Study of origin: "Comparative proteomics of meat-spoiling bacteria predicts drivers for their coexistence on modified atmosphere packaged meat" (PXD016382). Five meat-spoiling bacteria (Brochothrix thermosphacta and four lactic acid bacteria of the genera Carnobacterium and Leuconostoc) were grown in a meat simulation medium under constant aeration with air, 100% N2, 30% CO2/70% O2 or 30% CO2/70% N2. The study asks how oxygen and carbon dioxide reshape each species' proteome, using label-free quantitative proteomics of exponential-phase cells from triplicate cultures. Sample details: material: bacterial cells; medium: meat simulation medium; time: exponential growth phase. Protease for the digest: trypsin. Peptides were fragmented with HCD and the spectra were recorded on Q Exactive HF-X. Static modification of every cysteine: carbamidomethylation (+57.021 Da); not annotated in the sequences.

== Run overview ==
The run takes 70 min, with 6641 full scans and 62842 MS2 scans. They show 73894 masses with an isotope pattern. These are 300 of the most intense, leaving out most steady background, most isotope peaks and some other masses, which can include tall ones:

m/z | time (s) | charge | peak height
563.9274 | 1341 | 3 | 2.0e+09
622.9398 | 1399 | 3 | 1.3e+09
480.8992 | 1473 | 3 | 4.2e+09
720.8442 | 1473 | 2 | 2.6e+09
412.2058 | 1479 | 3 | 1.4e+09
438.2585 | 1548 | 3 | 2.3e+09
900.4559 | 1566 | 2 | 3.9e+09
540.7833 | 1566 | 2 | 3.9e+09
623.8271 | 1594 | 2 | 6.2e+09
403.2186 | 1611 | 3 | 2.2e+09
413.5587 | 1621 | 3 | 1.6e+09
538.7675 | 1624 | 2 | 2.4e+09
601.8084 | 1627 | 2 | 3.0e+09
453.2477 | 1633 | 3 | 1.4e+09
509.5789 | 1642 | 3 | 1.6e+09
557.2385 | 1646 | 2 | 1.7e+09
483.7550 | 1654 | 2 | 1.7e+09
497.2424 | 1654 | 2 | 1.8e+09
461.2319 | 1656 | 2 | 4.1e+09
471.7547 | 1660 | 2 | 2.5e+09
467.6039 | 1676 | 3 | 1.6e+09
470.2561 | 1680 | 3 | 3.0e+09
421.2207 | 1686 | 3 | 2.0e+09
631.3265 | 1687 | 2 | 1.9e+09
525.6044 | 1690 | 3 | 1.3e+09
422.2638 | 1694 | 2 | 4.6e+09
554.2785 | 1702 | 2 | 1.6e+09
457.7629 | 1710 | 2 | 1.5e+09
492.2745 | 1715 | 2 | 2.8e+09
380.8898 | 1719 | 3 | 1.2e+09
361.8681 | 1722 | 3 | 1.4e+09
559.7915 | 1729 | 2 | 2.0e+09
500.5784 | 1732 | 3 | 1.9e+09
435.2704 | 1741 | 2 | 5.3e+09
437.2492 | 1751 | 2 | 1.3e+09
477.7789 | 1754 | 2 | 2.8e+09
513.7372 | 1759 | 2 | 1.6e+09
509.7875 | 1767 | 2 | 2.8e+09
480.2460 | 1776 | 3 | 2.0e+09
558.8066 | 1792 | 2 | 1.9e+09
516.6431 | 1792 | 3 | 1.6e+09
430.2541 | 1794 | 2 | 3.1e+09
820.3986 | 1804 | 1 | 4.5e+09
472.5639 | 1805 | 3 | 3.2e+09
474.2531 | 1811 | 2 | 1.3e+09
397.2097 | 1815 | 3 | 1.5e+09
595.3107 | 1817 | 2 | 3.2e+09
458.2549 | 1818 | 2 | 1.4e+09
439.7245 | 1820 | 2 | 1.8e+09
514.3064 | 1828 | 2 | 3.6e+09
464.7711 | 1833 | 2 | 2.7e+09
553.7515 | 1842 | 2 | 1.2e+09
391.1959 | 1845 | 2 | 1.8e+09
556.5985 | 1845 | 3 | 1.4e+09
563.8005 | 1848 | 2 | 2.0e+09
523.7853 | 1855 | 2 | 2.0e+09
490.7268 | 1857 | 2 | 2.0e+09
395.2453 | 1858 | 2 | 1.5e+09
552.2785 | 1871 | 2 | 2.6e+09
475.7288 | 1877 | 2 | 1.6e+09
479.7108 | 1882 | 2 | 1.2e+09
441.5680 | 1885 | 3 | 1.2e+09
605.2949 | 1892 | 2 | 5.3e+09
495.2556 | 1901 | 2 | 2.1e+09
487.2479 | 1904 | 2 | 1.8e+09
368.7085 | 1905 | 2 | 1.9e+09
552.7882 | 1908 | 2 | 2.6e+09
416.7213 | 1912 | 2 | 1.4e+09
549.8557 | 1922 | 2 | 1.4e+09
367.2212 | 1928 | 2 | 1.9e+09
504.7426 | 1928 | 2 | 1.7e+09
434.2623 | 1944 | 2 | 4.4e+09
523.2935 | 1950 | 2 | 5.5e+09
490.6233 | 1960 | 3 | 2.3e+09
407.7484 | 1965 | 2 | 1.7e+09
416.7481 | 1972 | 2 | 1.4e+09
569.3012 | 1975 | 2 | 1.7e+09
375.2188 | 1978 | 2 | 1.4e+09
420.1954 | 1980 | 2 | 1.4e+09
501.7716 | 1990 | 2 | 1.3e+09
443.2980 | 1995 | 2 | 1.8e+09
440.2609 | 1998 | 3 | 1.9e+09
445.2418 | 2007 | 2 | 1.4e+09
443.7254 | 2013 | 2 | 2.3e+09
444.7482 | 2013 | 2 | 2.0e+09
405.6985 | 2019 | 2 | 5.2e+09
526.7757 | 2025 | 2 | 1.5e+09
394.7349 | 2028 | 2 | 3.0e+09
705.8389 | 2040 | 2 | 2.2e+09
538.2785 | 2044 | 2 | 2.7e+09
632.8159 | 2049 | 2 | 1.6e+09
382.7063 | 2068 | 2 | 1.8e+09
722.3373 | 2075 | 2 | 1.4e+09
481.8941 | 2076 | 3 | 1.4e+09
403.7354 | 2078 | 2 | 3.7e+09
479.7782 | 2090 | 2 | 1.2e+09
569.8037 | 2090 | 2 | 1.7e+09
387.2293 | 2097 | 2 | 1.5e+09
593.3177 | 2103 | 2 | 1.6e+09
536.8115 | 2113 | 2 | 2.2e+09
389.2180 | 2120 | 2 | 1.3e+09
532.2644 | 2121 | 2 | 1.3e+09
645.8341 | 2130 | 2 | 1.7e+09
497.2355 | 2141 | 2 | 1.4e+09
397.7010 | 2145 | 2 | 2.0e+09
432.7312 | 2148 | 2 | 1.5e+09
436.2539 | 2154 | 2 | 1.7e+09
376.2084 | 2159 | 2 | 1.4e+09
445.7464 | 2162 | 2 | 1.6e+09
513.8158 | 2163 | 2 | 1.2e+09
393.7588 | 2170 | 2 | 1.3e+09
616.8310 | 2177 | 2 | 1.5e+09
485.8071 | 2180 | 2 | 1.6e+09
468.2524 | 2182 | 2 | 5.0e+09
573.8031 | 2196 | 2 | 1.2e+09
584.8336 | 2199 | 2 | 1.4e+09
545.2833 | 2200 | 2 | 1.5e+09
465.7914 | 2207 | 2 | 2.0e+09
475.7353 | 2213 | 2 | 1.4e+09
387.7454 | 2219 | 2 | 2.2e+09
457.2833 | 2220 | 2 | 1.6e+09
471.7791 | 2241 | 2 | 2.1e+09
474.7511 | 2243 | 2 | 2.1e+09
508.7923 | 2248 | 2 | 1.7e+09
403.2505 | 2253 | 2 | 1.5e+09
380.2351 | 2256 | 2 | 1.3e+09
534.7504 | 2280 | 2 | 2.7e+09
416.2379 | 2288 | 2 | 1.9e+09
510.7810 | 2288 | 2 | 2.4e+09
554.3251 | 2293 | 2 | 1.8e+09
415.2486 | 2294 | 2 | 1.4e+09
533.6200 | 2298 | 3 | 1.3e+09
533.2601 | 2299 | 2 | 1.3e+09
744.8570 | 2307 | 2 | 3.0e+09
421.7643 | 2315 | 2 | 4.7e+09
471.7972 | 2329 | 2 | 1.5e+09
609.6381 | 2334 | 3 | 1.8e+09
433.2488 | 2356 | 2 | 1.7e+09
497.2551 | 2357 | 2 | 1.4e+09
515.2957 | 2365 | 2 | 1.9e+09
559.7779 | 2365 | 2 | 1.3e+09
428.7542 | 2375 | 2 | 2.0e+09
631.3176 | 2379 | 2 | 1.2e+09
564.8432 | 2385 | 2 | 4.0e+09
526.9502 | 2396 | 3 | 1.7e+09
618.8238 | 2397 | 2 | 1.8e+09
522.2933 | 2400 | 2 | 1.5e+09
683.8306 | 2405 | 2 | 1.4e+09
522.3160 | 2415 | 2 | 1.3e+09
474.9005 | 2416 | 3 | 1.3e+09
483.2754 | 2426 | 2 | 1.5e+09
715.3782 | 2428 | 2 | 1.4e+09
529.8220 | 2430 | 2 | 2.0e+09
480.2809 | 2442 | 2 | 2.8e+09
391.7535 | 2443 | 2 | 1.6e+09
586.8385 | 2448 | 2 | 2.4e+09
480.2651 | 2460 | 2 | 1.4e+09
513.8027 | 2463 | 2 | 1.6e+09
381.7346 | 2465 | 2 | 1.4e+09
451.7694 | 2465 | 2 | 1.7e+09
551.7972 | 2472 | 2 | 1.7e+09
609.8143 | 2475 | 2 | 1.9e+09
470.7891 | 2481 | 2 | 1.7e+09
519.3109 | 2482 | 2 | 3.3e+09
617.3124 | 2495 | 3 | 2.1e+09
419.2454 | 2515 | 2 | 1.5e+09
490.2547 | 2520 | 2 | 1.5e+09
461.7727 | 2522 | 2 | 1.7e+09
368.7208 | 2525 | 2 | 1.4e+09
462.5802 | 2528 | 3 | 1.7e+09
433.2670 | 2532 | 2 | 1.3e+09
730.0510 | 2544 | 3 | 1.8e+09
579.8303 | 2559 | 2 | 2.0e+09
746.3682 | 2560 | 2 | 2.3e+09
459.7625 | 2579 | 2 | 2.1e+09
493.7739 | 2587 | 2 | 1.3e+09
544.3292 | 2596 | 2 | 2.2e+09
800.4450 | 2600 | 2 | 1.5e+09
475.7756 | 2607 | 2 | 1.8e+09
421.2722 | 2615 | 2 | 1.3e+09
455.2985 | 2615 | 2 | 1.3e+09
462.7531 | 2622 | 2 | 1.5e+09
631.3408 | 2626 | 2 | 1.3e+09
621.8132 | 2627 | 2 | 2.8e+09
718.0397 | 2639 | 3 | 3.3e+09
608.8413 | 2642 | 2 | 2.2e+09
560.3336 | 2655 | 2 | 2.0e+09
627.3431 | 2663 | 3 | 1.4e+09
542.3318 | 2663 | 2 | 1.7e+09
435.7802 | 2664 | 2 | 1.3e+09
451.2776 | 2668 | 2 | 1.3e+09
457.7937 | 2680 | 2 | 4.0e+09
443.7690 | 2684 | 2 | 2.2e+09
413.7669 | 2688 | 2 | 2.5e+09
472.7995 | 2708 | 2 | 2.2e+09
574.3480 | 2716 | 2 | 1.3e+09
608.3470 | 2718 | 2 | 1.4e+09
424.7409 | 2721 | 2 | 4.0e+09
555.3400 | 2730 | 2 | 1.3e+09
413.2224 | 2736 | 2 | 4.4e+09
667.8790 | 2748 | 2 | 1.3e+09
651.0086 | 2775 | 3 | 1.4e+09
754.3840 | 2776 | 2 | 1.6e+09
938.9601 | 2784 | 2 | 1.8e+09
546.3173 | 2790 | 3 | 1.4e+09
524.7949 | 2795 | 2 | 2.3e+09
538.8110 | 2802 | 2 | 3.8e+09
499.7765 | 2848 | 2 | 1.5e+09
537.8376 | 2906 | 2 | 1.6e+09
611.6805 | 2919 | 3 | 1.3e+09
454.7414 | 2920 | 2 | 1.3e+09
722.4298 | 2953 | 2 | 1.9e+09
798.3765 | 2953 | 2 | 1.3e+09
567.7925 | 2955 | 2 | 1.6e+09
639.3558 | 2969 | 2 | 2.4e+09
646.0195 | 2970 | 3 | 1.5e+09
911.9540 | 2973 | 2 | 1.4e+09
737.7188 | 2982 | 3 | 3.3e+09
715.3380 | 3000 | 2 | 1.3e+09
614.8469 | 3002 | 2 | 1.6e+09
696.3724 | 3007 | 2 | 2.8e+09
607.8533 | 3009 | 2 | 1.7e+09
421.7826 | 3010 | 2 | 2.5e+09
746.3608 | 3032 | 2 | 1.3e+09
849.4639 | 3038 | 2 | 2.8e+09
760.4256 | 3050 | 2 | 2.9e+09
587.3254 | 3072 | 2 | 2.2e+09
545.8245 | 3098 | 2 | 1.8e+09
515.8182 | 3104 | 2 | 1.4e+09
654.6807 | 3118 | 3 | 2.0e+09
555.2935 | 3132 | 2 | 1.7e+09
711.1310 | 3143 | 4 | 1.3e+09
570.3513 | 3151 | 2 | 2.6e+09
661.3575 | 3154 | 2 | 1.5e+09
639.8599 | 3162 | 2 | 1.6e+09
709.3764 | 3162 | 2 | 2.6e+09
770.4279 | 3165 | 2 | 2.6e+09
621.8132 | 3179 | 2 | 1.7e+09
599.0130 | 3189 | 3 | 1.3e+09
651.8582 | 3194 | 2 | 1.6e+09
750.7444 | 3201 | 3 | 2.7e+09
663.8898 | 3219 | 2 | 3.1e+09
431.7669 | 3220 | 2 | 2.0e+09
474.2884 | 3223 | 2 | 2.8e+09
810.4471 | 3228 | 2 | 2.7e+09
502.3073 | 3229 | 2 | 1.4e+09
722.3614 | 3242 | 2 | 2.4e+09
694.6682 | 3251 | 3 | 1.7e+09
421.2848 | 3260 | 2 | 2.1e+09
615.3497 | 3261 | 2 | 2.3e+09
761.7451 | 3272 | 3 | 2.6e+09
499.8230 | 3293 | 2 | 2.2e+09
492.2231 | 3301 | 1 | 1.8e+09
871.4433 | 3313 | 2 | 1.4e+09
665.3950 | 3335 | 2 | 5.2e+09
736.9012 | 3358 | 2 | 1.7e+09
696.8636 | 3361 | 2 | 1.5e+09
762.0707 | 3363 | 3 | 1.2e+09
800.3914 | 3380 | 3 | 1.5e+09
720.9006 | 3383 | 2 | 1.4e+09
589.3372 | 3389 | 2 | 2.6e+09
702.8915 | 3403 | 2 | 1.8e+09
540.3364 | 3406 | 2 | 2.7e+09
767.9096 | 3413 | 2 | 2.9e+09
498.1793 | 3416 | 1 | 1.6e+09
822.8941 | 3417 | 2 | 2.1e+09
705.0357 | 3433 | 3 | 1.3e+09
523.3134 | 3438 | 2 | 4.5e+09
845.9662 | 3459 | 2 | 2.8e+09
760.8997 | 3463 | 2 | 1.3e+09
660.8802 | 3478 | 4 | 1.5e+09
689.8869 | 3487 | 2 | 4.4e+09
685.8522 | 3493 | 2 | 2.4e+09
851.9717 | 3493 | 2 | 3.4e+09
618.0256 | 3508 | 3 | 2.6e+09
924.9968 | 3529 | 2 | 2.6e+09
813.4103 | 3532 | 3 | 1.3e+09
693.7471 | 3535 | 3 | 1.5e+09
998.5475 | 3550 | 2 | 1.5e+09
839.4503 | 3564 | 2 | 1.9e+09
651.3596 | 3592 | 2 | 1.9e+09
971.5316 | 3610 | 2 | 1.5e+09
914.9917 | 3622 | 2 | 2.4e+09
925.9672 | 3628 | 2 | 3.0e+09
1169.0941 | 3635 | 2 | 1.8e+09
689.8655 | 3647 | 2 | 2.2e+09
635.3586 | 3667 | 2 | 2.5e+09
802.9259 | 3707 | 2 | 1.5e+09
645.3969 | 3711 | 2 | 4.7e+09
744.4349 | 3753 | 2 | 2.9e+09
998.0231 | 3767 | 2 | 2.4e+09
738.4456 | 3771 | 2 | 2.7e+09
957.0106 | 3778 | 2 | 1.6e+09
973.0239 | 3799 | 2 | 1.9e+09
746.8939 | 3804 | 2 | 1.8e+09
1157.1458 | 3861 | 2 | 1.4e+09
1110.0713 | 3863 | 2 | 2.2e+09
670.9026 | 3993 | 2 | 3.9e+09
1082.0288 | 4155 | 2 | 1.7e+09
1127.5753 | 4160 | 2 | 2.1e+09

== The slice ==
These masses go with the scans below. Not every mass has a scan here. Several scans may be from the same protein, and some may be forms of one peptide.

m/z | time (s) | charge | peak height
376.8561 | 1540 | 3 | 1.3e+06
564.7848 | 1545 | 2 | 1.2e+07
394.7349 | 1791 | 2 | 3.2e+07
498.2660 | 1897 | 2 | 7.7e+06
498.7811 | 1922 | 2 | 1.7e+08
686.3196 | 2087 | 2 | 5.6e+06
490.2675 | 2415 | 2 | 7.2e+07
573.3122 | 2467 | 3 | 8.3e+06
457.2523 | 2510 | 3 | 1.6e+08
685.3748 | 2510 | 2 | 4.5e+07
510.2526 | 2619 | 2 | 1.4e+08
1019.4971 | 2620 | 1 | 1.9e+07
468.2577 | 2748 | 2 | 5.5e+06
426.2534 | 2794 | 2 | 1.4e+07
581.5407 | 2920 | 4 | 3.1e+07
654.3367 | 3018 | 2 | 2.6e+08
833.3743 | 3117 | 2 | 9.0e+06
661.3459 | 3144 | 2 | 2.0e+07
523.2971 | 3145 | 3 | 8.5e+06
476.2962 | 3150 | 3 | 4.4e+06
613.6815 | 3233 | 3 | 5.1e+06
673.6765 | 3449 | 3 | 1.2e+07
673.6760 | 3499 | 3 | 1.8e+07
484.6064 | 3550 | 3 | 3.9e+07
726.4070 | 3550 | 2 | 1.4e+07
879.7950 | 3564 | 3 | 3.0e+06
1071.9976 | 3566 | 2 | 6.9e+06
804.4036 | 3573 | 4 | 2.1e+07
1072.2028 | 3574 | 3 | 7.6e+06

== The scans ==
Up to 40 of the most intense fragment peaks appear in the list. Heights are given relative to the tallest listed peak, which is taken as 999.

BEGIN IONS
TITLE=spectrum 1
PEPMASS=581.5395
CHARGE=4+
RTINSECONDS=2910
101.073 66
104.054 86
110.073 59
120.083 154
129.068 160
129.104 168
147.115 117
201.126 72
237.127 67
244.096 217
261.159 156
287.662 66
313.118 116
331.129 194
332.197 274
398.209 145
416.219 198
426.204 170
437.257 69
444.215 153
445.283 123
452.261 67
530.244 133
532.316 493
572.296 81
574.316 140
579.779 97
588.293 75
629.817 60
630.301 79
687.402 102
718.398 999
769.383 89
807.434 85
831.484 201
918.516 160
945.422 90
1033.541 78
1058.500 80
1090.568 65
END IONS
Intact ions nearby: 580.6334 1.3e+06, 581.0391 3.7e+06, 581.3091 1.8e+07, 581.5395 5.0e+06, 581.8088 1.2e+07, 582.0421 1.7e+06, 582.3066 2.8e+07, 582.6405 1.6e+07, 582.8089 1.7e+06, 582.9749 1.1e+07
Best hit: unknown

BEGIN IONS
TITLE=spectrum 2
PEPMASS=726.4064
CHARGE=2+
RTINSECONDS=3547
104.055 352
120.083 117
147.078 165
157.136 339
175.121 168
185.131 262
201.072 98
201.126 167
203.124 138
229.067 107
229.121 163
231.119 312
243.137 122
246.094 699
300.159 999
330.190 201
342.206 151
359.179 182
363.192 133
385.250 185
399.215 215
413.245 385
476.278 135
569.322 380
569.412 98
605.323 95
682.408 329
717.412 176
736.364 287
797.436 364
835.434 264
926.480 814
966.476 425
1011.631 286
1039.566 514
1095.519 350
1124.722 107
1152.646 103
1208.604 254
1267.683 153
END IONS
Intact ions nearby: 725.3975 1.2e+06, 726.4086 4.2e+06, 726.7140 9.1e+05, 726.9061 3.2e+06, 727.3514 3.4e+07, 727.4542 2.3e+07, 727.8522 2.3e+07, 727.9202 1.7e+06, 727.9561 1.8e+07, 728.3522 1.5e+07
Best hit: ALDLLEDLGLSHR
Certainty: 99%
Interpreted peaks: 157.136 [a2] | 175.121 [y1] | 185.131 [b2] | 201.126 [int LS] | 229.121 [int LD] | 243.137 [int LE] | 300.159 [b3] | 342.206 [int LDL] | 385.250 [a4] | 399.215 [y3] | 413.245 [b4] | 569.322 [y5] | 682.408 [y6] | 797.436 [y7] | 926.480 [y8] | 1039.566 [y9] | 1152.646 [y10] | 1267.683 [y11]
Likely interfering peptide: MNLEMVMELTDK, 2+, precursor 727.35. Ions: 246.094 [b2] | 359.179 [b3] | 363.192 [y3] | 476.278 [y4] | 605.323 [y5] | 736.364 [y6] | 835.434 [y7] | 966.476 [y8] | 1095.519 [y9] | 1208.604 [y10]

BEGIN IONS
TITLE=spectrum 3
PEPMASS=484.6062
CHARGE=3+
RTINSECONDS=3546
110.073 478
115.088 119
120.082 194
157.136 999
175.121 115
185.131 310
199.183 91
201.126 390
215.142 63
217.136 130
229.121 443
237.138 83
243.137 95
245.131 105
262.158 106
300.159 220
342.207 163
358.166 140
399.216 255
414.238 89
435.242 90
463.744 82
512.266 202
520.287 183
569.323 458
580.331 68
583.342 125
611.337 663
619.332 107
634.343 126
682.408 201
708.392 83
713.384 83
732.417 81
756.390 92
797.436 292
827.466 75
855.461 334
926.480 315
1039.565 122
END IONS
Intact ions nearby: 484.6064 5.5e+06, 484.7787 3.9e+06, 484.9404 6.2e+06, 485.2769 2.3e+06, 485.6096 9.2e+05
The same neutral mass as scan 2, in a different charge state and at about the same time. Recurring here: scan 2's b3, y1, y3, y5, y6, y7, y8 and y9.
Best hit: ALDLLEDLGLSHR
Certainty: 99%
Interpreted peaks: 110.073 [imm(H)] | 157.136 [a2] | 175.121 [y1] | 185.131 [b2] | 201.126 [int LS] | 215.142 [int LE-CO] | 229.121 [int LD] | 243.137 [int LE] | 300.159 [b3] | 342.207 [int LDL] | 358.166 [int LED] | 399.216 [y3] | 463.744 [y8++] | 520.287 [y9++] | 569.323 [y5] | 634.343 [y11++] | 682.408 [y6] | 797.436 [y7] | 926.480 [y8] | 1039.565 [y9]

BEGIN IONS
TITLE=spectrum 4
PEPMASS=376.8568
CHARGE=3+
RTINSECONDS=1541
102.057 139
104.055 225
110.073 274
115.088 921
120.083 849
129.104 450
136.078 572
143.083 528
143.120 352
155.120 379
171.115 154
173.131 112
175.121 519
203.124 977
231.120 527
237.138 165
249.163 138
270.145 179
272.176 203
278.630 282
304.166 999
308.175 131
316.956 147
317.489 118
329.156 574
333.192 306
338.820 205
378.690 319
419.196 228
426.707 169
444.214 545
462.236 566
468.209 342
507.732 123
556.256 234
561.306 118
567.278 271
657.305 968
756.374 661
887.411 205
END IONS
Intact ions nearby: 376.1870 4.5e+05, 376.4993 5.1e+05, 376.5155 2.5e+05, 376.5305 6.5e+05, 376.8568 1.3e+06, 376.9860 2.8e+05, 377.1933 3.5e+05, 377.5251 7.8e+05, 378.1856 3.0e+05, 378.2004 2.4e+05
Best hit: AAVMVTHDER
Certainty: 90%
Interpreted peaks: 102.057 [imm(E)] | 104.055 [imm(M)] | 110.073 [imm(H)] | 115.088 [a2] | 143.083 [b2] | 143.120 [int AV-CO] | 171.115 [int AV] | 175.121 [y1] | 203.124 [int VM-CO] | 231.120 [int VM] | 278.630 [y4++] | 304.166 [y2] | 329.156 [y5++] | 378.690 [y6++] | 419.196 [y3] | 444.214 [y7++] | 556.256 [y4] | 657.305 [y5] | 756.374 [y6] | 887.411 [y7]

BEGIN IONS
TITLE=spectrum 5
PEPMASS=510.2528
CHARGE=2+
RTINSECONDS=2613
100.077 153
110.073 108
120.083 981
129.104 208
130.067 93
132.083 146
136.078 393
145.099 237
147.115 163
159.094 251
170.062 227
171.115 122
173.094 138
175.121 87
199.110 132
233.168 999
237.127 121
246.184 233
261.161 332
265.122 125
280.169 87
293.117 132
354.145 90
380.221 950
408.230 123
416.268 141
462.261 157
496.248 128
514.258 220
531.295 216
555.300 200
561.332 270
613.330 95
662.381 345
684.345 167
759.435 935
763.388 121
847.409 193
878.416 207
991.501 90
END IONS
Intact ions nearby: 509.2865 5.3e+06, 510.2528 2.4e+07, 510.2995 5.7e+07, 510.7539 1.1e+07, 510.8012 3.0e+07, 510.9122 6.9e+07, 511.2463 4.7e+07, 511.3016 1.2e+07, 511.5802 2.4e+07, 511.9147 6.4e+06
Best hit: ATYEFFNK
Certainty: 99%
Interpreted peaks: 120.083 [imm(F)] | 129.104 [y1-H2O] | 136.078 [imm(Y)] | 145.099 [a2] | 147.115 [y1] | 173.094 [b2] | 261.161 [y2] | 408.230 [y3] | 555.300 [y4] | 684.345 [y5] | 847.409 [y6]
Likely interfering peptide: WTDHIDTMDQLR, 3+, precursor 510.91. Ions: 175.121 [y1] | 416.268 [y3] | 531.295 [y4] | 763.388 [y6] | 878.416 [y7] | 991.501 [y8]

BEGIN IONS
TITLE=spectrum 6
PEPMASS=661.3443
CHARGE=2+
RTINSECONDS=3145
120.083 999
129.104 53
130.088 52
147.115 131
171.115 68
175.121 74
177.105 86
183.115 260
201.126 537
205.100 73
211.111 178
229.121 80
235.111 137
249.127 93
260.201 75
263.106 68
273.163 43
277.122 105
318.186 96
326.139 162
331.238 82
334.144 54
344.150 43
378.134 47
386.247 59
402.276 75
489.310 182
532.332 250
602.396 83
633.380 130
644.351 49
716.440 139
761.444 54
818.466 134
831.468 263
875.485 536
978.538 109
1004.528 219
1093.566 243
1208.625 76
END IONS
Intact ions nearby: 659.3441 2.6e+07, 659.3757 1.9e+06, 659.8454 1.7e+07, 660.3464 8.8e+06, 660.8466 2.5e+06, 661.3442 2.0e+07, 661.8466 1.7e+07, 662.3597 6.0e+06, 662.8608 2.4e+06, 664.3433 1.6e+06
Best hit: EVDFDNLSAAIK
Certainty: 99%
Interpreted peaks: 120.083 [imm(F)] | 129.104 [y1-H2O] | 130.088 [y1-NH3] | 147.115 [y1] | 201.126 [a2] | 211.111 [b2-H2O] | 229.121 [b2] | 235.111 [int DF-CO] | 260.201 [y2] | 263.106 [int DF] | 326.139 [b3-H2O] | 331.238 [y3] | 344.150 [b3] | 378.134 [int DFD] | 402.276 [y4] | 489.310 [y5] | 602.396 [y6] | 716.440 [y7] | 831.468 [y8] | 978.538 [y9] | 1093.566 [y10]
Likely interfering peptide: LGFEGGQTPLFR, 2+, precursor 661.36. Ions: 171.115 [b2] | 175.121 [y1] | 318.186 [b3] | 532.332 [y4] | 633.380 [y5] | 761.444 [y6] | 818.466 [y7] | 875.485 [y8] | 1004.528 [y9] | 1208.625 [y11]

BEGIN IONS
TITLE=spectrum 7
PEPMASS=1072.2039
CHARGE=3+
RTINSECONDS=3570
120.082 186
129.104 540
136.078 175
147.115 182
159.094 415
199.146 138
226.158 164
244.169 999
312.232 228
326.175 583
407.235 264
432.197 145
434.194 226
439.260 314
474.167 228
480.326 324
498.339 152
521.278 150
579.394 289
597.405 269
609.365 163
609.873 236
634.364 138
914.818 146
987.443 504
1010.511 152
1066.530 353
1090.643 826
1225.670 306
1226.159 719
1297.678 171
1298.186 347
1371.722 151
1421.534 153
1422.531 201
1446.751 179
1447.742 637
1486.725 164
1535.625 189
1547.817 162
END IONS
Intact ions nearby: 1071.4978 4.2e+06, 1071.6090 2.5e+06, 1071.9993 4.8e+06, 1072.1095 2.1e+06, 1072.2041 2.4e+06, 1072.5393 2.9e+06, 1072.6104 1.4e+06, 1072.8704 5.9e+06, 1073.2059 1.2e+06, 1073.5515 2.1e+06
Best hit: WGDDFGSPHETFIASSFDKPVFILNYPK
Certainty: 90%
Interpreted peaks: 120.082 [imm(F)] | 129.104 [y1-H2O] | 136.078 [imm(Y)] | 147.115 [y1] | 159.094 [imm(W)] | 226.158 [y2-H2O] | 244.169 [y2] | 407.235 [y3] | 474.167 [b4] | 521.278 [y4] | 609.873 [y10++] | 634.364 [y5] | 1066.530 [precursor-NH3+++] | 1090.643 [y9] | 1297.678 [y23++] | 1298.186 [y23++ M+1]
Likely interfering peptide: VVLVSVVPNIDTSVCAIQTK, 2+, precursor 1071.60. Ions: 199.146 [b2] | 312.232 [b3] | 498.339 [b5] | 597.405 [b6] | 1446.751 [y13]

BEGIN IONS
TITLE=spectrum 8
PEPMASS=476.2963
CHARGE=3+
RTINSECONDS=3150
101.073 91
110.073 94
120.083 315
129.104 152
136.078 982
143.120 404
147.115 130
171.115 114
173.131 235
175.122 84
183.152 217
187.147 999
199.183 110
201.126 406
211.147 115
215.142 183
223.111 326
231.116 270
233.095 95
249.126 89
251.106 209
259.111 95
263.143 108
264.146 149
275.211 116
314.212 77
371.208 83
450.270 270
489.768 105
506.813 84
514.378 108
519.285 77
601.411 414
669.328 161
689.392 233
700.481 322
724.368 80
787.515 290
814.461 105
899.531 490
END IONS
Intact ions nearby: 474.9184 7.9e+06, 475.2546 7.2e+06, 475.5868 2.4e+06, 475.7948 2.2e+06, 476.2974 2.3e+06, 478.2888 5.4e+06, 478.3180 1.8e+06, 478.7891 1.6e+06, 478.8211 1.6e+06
Best hit: TLSLLPIAVEDKK
Certainty: 99%
Interpreted peaks: 129.104 [y1-H2O] | 147.115 [y1] | 187.147 [a2] | 215.142 [b2] | 275.211 [y2] | 314.212 [int LSL] | 450.270 [y8++] | 506.813 [y9++] | 519.285 [y4] | 689.392 [y6] | 899.531 [y8]

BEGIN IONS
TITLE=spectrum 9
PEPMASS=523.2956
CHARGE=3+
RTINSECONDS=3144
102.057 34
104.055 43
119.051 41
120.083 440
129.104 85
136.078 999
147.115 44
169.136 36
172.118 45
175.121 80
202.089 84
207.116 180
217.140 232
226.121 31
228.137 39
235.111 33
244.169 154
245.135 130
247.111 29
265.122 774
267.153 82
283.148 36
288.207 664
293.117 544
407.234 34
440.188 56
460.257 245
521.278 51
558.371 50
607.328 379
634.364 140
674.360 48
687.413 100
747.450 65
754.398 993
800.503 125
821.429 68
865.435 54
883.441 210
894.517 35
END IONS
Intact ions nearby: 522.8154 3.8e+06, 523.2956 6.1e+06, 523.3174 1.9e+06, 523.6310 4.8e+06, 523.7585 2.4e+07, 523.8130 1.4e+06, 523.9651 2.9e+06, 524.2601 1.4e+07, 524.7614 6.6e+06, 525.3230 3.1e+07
Compared with scan 7, the neutral mass is about 1646.72 Da lighter. The peaks in common include that scan's y1, y2, y3, y4 and y5.
Best hit: SFDKPVFILNYPK
Certainty: 99%
Interpreted peaks: 120.083 [imm(F)] | 129.104 [y1-H2O] | 136.078 [imm(Y)] | 147.115 [y1] | 207.116 [a2] | 235.111 [b2] | 244.169 [y2] | 407.234 [y3] | 521.278 [y4] | 634.364 [y5] | 674.360 [b6] | 747.450 [y6] | 821.429 [b7] | 894.517 [y7]

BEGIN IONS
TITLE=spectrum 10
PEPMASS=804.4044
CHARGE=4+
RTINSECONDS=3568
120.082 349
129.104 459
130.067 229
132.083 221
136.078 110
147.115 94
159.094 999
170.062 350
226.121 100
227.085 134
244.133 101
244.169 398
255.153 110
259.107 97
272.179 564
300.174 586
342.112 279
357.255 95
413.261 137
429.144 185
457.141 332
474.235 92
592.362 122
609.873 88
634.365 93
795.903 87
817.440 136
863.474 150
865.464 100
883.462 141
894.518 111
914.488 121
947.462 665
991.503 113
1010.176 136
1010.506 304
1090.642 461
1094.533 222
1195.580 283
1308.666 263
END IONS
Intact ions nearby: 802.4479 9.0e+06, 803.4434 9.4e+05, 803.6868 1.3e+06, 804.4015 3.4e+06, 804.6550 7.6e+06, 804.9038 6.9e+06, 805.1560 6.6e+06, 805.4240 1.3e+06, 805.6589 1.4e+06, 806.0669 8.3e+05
The same neutral mass as scan 7, in a different charge state and at about the same time. The peaks in common include that scan's y1, y2, y5, y9 and y10++.
Best hit: WGDDFGSPHETFIASSFDKPVFILNYPK
Certainty: 90%
Interpreted peaks: 120.082 [imm(F)] | 129.104 [y1-H2O] | 136.078 [imm(Y)] | 147.115 [y1] | 159.094 [imm(W)] | 244.169 [y2] | 609.873 [y10++] | 634.365 [y5] | 817.440 [y21+++] | 863.474 [y15++] | 865.464 [y23+++] | 894.518 [y7] | 914.488 [y24+++] | 1010.176 [y27+++] | 1010.506 [y27+++ M+1] | 1090.642 [y9]

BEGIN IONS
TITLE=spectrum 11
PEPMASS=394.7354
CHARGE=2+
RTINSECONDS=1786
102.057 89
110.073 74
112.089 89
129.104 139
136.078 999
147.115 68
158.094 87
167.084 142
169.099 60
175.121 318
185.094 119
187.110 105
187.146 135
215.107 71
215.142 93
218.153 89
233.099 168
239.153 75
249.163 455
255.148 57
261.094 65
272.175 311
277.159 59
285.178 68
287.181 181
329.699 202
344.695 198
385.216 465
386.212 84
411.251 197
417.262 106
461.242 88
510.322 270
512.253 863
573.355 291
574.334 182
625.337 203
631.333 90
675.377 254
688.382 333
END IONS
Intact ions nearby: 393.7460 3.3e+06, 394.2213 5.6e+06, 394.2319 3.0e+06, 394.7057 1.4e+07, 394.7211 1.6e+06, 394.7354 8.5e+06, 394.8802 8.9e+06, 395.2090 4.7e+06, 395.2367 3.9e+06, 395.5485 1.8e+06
Best hit: ITINEAK
Certainty: 90%
Interpreted peaks: 102.057 [imm(E)] | 129.104 [y1-H2O] | 147.115 [y1] | 187.146 [a2] | 215.142 [b2] | 218.153 [y2] | 461.242 [y4] | 675.377 [y6]

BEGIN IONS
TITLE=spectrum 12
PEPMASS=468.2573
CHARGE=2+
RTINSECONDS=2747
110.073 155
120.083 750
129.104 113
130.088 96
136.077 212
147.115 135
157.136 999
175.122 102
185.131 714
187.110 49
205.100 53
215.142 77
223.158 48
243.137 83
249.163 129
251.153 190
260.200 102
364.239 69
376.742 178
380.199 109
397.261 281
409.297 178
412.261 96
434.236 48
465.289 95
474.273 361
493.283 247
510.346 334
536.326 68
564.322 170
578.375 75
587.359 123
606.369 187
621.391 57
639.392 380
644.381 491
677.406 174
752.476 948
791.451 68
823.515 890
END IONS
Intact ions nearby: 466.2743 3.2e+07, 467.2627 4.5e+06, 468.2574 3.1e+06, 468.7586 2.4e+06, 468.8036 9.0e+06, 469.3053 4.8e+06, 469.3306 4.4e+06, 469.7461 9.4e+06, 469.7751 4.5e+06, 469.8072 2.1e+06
Best hit: SGFGLGLER
Certainty: 95%
Interpreted peaks: 120.083 [imm(F)] | 175.122 [y1] | 474.273 [y4] | 587.359 [y5] | 644.381 [y6] | 791.451 [y7]

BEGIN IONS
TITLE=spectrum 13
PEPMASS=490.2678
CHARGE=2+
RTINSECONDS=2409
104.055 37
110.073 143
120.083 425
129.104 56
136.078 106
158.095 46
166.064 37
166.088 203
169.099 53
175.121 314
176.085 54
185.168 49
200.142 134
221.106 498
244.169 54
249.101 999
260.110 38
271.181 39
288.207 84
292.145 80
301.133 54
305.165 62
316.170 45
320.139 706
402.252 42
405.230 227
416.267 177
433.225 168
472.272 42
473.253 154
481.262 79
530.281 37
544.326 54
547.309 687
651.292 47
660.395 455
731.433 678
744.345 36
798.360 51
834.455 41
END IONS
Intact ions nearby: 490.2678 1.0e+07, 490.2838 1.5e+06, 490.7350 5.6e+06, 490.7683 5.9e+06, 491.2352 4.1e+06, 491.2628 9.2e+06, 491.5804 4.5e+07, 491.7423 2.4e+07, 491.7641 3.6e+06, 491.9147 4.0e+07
Best hit: (pyro)-QHAIMQIR
Certainty: 99%
Interpreted peaks: 104.055 [imm(M)] | 110.073 [imm(H)] | 158.095 [y1-NH3] | 175.121 [y1] | 221.106 [a2] | 249.101 [b2] | 260.110 [int MQ] | 271.181 [y2-NH3] | 288.207 [y2] | 292.145 [a3] | 316.170 [int AIM] | 320.139 [b3] | 405.230 [a4] | 416.267 [y3] | 433.225 [b4] | 481.262 [precursor-H2O++] | 530.281 [y4-NH3] | 547.309 [y4] | 660.395 [y5] | 731.433 [y6]

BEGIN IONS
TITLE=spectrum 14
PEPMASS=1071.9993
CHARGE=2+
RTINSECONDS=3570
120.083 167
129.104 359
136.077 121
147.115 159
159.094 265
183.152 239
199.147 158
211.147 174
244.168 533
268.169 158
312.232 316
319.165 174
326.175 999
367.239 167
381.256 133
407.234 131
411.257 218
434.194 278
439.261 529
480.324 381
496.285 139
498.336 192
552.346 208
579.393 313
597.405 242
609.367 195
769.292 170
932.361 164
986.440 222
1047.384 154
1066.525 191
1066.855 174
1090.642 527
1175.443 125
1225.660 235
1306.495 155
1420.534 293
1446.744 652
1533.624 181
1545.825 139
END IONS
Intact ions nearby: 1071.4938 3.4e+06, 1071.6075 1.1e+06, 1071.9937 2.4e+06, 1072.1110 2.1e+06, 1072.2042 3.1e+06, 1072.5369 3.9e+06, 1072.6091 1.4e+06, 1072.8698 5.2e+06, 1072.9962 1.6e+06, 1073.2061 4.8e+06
Best hit: WGDDFGSPHETFIASSFDK
Certainty: 55%
Competing matches: another sequence or form (45%)
Interpreted peaks: 120.083 [imm(F)] | 147.115 [y1] | 159.094 [imm(W)]

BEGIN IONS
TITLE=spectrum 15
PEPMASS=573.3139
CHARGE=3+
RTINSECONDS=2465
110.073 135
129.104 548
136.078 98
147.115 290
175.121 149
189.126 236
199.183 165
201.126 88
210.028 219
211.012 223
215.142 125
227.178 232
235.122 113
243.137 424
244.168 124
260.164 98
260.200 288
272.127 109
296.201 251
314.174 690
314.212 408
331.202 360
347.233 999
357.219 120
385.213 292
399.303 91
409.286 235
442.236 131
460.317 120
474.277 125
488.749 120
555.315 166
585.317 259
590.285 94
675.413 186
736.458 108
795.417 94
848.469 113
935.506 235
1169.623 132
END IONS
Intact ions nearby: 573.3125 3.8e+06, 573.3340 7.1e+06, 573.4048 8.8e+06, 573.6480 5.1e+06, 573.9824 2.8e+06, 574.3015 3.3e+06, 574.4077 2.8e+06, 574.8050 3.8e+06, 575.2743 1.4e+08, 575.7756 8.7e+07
Best hit: KYGTVPHSGFGLGLER
Certainty: 90%
Interpreted peaks: 110.073 [imm(H)] | 136.078 [imm(Y)] | 175.121 [y1] | 474.277 [y4] | 585.317 [y11++] | 795.417 [y15++] | 848.469 [y8] | 935.506 [y9] | 1169.623 [y11]

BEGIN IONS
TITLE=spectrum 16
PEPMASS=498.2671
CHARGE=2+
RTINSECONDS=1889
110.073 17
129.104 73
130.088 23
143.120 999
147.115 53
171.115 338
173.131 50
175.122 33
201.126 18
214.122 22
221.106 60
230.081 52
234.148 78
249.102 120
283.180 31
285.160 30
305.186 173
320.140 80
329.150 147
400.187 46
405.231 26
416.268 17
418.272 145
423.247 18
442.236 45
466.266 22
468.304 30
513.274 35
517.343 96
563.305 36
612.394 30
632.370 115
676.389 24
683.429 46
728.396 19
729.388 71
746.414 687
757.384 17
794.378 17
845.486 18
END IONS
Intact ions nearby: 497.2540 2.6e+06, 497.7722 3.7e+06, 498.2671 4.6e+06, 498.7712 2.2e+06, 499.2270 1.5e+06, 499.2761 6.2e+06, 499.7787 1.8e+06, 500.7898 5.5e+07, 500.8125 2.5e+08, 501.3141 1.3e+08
Compared with scan 13, the neutral mass is about 16.00 Da heavier. Shared peaks include scan 13's b2, b3, y1 and y3. Moved by the same mass: that scan's y4 to 563.305, y5 to 676.389.
Best hit: (pyro)-QHAIM(ox)QIR
Certainty: 90%
Interpreted peaks: 110.073 [imm(H)] | 175.122 [y1] | 221.106 [a2] | 249.102 [b2] | 320.140 [b3] | 416.268 [y3] | 466.266 [precursor-CH4SO++] | 563.305 [y4] | 612.394 [y5-CH4SO] | 676.389 [y5] | 683.429 [y6-CH4SO]

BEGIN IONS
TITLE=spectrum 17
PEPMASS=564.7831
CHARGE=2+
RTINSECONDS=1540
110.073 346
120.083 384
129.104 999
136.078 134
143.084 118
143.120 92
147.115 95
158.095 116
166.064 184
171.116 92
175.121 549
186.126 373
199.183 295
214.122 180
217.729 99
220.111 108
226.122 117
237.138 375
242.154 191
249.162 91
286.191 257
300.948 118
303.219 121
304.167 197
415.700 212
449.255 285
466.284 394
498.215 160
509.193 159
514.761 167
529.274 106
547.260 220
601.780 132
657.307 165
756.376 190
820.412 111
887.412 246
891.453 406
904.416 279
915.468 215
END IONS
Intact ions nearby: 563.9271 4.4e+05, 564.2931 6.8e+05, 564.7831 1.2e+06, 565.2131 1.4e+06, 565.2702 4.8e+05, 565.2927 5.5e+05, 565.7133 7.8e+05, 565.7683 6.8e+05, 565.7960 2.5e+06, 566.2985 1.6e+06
Same neutral mass as scan 4, at another charge and at about the same time. Recurring here: scan 4's b2, y1, y2, y5, y6 and y7.
Best hit: AAVMVTHDER
Certainty: 99%
Interpreted peaks: 110.073 [imm(H)] | 143.084 [b2] | 158.095 [y1-NH3] | 175.121 [y1] | 242.154 [b3] | 304.167 [y2] | 657.307 [y5] | 756.376 [y6] | 887.412 [y7]

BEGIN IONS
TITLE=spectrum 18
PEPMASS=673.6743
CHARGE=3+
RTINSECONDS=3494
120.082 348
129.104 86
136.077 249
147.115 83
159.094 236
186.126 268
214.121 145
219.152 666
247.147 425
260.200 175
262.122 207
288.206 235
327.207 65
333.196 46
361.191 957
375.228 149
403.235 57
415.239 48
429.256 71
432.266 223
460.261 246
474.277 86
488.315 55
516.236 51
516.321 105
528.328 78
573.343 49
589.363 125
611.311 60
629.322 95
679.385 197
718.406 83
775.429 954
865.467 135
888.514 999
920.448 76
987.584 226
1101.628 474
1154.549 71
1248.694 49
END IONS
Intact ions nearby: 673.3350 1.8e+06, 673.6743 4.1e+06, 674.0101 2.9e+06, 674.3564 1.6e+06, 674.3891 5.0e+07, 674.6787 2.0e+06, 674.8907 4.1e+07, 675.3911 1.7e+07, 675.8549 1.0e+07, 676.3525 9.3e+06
Best hit: KFGLTEEDYAWYLDLR
Certainty: 90%
Interpreted peaks: 120.082 [imm(F)] | 136.077 [imm(Y)] | 159.094 [imm(W)] | 288.206 [y2] | 333.196 [b3] | 403.235 [y3] | 429.256 [b4-NH3] | 516.321 [y4] | 679.385 [y5] | 865.467 [y6] | 920.448 [b8] | 1154.549 [b10]
Likely interfering peptide: VFNVLGETIDLK, 2+, precursor 674.39. Ions: 147.115 [y1] | 247.147 [b2] | 260.200 [y2] | 361.191 [b3] | 375.228 [y3] | 460.261 [b4] | 488.315 [y4] | 573.343 [b5] | 589.363 [y5] | 718.406 [y6] | 775.429 [y7] | 888.514 [y8] | 987.584 [y9] | 1101.628 [y10] | 1248.694 [y11]

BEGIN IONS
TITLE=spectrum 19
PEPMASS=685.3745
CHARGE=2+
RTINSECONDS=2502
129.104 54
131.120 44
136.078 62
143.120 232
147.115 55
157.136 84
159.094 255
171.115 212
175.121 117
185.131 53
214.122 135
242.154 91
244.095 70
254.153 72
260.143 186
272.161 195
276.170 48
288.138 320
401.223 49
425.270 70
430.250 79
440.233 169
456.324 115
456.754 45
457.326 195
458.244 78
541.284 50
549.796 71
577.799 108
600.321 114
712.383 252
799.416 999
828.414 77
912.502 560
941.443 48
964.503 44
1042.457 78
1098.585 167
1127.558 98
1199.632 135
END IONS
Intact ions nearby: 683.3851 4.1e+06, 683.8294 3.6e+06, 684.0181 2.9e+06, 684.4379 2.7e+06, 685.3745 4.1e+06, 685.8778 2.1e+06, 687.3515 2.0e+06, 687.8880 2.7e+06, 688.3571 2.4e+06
Best hit: AVTWISGTEHIR
Certainty: 99%
Interpreted peaks: 143.120 [a2] | 159.094 [imm(W)] | 171.115 [b2] | 175.121 [y1] | 254.153 [b3-H2O] | 260.143 [int TW-CO] | 272.161 [b3] | 288.138 [int TW] | 401.223 [int TWI] | 425.270 [y3] | 430.250 [a4] | 440.233 [b4-H2O] | 456.754 [y8++] | 458.244 [b4] | 541.284 [y9-NH3++] | 549.796 [y9++] | 600.321 [y10++] | 712.383 [y6] | 799.416 [y7] | 912.502 [y8] | 1098.585 [y9] | 1199.632 [y10]

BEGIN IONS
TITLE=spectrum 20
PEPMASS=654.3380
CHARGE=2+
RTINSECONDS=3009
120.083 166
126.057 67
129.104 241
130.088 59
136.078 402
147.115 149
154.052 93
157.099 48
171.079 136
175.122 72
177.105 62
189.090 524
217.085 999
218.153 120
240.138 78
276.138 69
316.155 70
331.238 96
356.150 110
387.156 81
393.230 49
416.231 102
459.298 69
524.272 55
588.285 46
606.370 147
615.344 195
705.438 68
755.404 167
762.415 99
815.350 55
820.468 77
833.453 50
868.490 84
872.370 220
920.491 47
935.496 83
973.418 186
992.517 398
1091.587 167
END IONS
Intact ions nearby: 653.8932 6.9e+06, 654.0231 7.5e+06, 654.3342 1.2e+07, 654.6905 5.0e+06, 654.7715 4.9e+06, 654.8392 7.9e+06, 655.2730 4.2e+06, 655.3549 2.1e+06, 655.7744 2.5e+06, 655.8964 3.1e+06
Best hit: SEVGDDVFQLAK
Certainty: 99%
Interpreted peaks: 120.083 [imm(F)] | 129.104 [y1-H2O] | 130.088 [y1-NH3] | 147.115 [y1] | 157.099 [int VG] | 189.090 [a2] | 217.085 [b2] | 218.153 [y2] | 276.138 [int FQ] | 316.155 [b3] | 331.238 [y3] | 387.156 [int VGDD] | 459.298 [y4] | 606.370 [y5] | 705.438 [y6] | 820.468 [y7] | 935.496 [y8] | 992.517 [y9] | 1091.587 [y10]

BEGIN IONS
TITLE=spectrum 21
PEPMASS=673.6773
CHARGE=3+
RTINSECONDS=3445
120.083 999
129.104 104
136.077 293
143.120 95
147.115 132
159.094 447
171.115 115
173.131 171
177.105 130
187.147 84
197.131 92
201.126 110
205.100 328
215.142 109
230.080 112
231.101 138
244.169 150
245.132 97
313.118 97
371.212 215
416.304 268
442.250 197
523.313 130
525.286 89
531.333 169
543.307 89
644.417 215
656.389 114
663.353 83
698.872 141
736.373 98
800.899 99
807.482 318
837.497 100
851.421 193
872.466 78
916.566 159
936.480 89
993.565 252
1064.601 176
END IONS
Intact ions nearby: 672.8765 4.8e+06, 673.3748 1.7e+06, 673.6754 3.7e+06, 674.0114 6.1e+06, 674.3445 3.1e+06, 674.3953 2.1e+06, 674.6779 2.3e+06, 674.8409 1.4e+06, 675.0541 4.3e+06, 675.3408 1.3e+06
Best hit: FGLTEEDYAWYLDLRK
Certainty: 99%
Interpreted peaks: 120.083 [imm(F)] | 129.104 [y1-H2O] | 136.077 [imm(Y)] | 143.120 [int GL-CO] | 147.115 [y1] | 159.094 [imm(W)] | 171.115 [int GL] | 177.105 [a2] | 187.147 [int LT-CO] | 197.131 [int LT-H2O] | 205.100 [b2] | 215.142 [int LT] | 231.101 [int TE] | 416.304 [y3] | 531.333 [y4] | 644.417 [y5] | 736.373 [y11++] | 800.899 [y12++] | 807.482 [y6] | 851.421 [y13++] | 936.480 [y15++] | 993.565 [y7] | 1064.601 [y8]

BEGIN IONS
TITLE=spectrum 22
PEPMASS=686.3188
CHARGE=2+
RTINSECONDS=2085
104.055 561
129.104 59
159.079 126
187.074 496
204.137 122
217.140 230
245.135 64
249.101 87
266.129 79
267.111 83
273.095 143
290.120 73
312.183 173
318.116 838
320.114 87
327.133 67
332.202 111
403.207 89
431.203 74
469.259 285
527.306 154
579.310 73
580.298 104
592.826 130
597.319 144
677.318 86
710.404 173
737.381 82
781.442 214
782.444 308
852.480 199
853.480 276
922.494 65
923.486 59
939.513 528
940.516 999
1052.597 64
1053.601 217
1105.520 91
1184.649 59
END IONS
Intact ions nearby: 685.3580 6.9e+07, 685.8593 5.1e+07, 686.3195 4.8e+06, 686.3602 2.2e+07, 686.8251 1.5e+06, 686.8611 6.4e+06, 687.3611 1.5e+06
Best hit: EHGTEFLMDHR
Certainty: 60%
Competing matches: another sequence or form (40%)
Interpreted peaks: 104.055 [imm(M)] | 249.101 [b2-H2O] | 267.111 [b2] | 312.183 [y2] | 1105.520 [y9]

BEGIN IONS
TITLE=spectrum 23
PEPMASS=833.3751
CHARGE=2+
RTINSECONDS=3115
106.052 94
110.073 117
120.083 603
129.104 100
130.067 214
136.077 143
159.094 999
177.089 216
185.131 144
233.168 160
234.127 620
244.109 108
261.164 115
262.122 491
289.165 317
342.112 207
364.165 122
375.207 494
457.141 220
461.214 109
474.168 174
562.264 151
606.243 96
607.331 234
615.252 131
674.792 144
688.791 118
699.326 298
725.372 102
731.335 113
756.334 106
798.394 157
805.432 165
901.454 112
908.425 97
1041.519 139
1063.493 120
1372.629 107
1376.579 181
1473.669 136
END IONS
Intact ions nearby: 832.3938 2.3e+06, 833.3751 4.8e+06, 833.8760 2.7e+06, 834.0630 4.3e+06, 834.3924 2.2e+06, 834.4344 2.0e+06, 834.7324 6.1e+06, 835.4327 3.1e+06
Best hit: WGDDFGSPHETFIAS
Certainty: 99%
Interpreted peaks: 106.052 [y1] | 110.073 [imm(H)] | 120.083 [imm(F)] | 159.094 [imm(W)] | 177.089 [y2] | 244.109 [b2] | 364.165 [int PHE] | 474.168 [b4] | 606.243 [b11-H2O++] | 615.252 [b11++] | 688.791 [b12++] | 725.372 [int PHETFI] | 731.335 [y14-H2O++] | 901.454 [y8] | 1376.579 [b12]

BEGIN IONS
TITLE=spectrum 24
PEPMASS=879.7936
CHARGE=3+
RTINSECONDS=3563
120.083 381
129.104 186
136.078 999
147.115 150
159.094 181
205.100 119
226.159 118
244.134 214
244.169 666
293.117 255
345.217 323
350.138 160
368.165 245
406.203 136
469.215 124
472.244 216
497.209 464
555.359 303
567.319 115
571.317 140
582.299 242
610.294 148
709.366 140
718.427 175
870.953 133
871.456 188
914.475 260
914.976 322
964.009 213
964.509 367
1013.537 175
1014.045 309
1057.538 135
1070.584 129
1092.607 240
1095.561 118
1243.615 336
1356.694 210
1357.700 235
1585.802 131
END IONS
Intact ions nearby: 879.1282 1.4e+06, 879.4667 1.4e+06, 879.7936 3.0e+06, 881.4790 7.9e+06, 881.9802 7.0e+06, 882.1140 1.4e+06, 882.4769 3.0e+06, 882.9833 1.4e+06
Best hit: FGYEIVVSGVEVIGESHDYPITPK with an M+2 precursor
Certainty: 99%
Interpreted peaks: 120.083 [imm(F)] | 129.104 [y1-H2O] | 136.078 [imm(Y)] | 147.115 [y1] | 205.100 [b2] | 226.159 [y2-H2O] | 244.134 [int VSG] | 244.169 [y2] | 293.117 [int YE] | 345.217 [y3] | 350.138 [int GYE] | 368.165 [b3] | 406.203 [int YEI] | 469.215 [a4] | 497.209 [b4] | 555.359 [y5] | 582.299 [a5] | 610.294 [b5] | 709.366 [b6] | 718.427 [y6] | 870.953 [y16++] | 871.456 [y16++ M+1] | 914.475 [y17++] | 914.976 [y17++ M+1] | 964.009 [y18++] | 964.509 [y18++ M+1] | 1013.537 [y19++] | 1014.045 [y19++ M+1] | 1057.538 [y9] | 1243.615 [y11] | 1356.694 [y12] | 1357.700 [y12 M+1]

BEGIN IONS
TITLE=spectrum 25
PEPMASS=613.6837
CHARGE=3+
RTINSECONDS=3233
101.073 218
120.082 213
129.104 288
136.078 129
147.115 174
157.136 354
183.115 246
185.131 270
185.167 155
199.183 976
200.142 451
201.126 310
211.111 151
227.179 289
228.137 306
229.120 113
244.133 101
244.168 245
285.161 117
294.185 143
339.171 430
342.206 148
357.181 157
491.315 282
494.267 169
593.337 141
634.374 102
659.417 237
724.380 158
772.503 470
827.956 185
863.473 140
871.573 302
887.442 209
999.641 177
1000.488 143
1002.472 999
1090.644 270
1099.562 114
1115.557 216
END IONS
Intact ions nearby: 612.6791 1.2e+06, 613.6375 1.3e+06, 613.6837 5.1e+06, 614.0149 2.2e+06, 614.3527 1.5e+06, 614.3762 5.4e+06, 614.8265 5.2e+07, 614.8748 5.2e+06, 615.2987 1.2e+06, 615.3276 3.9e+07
Against scan 10, this peptide measures about 1375.56 Da lighter. Shared peaks include that scan's y1, y2, y9 and y15++.
Best hit: IASSFDKPVFILNYPK
Certainty: 85%
Competing matches: another sequence or form (15%)
Interpreted peaks: 120.082 [imm(F)] | 129.104 [y1-H2O] | 136.078 [imm(Y)] | 147.115 [y1] | 157.136 [a2] | 185.131 [b2] | 244.168 [y2] | 827.956 [y14++] | 863.473 [y15++] | 1090.644 [y9]

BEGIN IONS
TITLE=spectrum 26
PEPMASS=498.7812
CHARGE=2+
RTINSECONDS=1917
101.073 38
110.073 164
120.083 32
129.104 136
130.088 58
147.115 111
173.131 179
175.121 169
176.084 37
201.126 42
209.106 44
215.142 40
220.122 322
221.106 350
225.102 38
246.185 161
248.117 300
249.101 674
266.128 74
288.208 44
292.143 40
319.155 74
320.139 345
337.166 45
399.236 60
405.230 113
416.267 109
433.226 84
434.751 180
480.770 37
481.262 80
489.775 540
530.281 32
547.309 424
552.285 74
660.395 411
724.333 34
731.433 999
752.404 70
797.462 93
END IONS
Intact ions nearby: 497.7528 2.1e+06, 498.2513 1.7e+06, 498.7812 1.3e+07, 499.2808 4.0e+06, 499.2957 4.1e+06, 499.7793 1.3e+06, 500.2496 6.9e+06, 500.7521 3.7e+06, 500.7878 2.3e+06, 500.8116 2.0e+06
Compared with scan 13, the neutral mass is about 17.03 Da heavier. Recurring here: that scan's y1, y2, y3, y4, y5 and y6. Shifted by that mass: that scan's b2 to 266.128, b3 to 337.166.
Best hit: QHAIMQIR
Certainty: 99%
Interpreted peaks: 101.073 [a1] | 110.073 [imm(H)] | 175.121 [y1] | 209.106 [int HA] | 248.117 [b2-H2O] | 249.101 [b2-NH3] | 266.128 [b2] | 288.208 [y2] | 319.155 [b3-H2O] | 320.139 [b3-NH3] | 337.166 [b3] | 399.236 [y3-NH3] | 416.267 [y3] | 433.226 [b4-NH3] | 434.751 [y7++] | 489.775 [precursor-H2O++] | 530.281 [y4-NH3] | 547.309 [y4] | 660.395 [y5] | 731.433 [y6]

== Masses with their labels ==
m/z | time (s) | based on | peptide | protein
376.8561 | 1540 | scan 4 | AAVMVTHDER | ABC transporter ATP-binding protein (A0AAW9K146)
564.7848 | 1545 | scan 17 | AAVMVTHDER | ABC transporter ATP-binding protein (A0AAW9K146)
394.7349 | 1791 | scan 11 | ITINEAK | asnS
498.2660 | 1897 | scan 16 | (pyro)-QHAIM(ox)QIR | asnS
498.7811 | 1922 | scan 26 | QHAIMQIR | asnS
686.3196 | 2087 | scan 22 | EHGTEFLMDHR (uncertain) | asnS, if the peptide is right
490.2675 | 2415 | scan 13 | (pyro)-QHAIMQIR | asnS
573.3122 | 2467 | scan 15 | KYGTVPHSGFGLGLER | asnS
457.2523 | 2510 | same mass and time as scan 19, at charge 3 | AVTWISGTEHIR | asnS
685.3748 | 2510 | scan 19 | AVTWISGTEHIR | asnS
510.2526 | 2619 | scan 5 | ATYEFFNK | asnS
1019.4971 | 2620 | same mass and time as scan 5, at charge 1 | ATYEFFNK | asnS
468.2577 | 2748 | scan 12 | SGFGLGLER | asnS
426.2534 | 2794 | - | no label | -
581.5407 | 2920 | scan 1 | no label | -
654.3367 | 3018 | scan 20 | SEVGDDVFQLAK | asnS
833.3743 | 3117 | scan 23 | WGDDFGSPHETFIAS | asnS
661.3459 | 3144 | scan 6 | EVDFDNLSAAIK | asnS
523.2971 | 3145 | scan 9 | SFDKPVFILNYPK | asnS
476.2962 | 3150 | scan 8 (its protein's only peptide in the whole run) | TLSLLPIAVEDKK | Glycosyl hydrolase family 8 (A0AAW9JX64) (rests on one peptide)
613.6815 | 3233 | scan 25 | IASSFDKPVFILNYPK | asnS
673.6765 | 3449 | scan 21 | FGLTEEDYAWYLDLRK | asnS
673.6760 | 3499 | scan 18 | KFGLTEEDYAWYLDLR | asnS
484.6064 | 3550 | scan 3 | ALDLLEDLGLSHR | ABC transporter ATP-binding protein (A0AAW9K146)
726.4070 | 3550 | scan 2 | ALDLLEDLGLSHR | ABC transporter ATP-binding protein (A0AAW9K146)
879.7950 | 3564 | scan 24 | FGYEIVVSGVEVIGESHDYPITPK with an M+2 precursor | asnS
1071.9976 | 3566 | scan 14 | WGDDFGSPHETFIASSFDK (uncertain) | asnS, if the peptide is right
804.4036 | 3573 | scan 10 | WGDDFGSPHETFIASSFDKPVFILNYPK | asnS
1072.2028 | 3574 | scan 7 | WGDDFGSPHETFIASSFDKPVFILNYPK | asnS

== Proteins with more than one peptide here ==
- Scans 2, 3, 4 and 17: 2 peptides of ABC transporter ATP-binding protein (RAK27_06180, A0AAW9K146). These scans cover residues 124-136 and 196-205 of its 224 residues.
- Scans 5, 6, 7, 9, 10, 11, 12, 13, 15, 16, 18, 19, 20, 21, 23, 24, 25 and 26: 15 peptides of Asparagine--tRNA ligase (asnS, A0AAW9KA48). These scans cover residues 4-10, 51-62, 84-107, 127-134, 140-147, 298-325 and 363-418 of its 432 residues. Scans 14 and 22 may belong here too.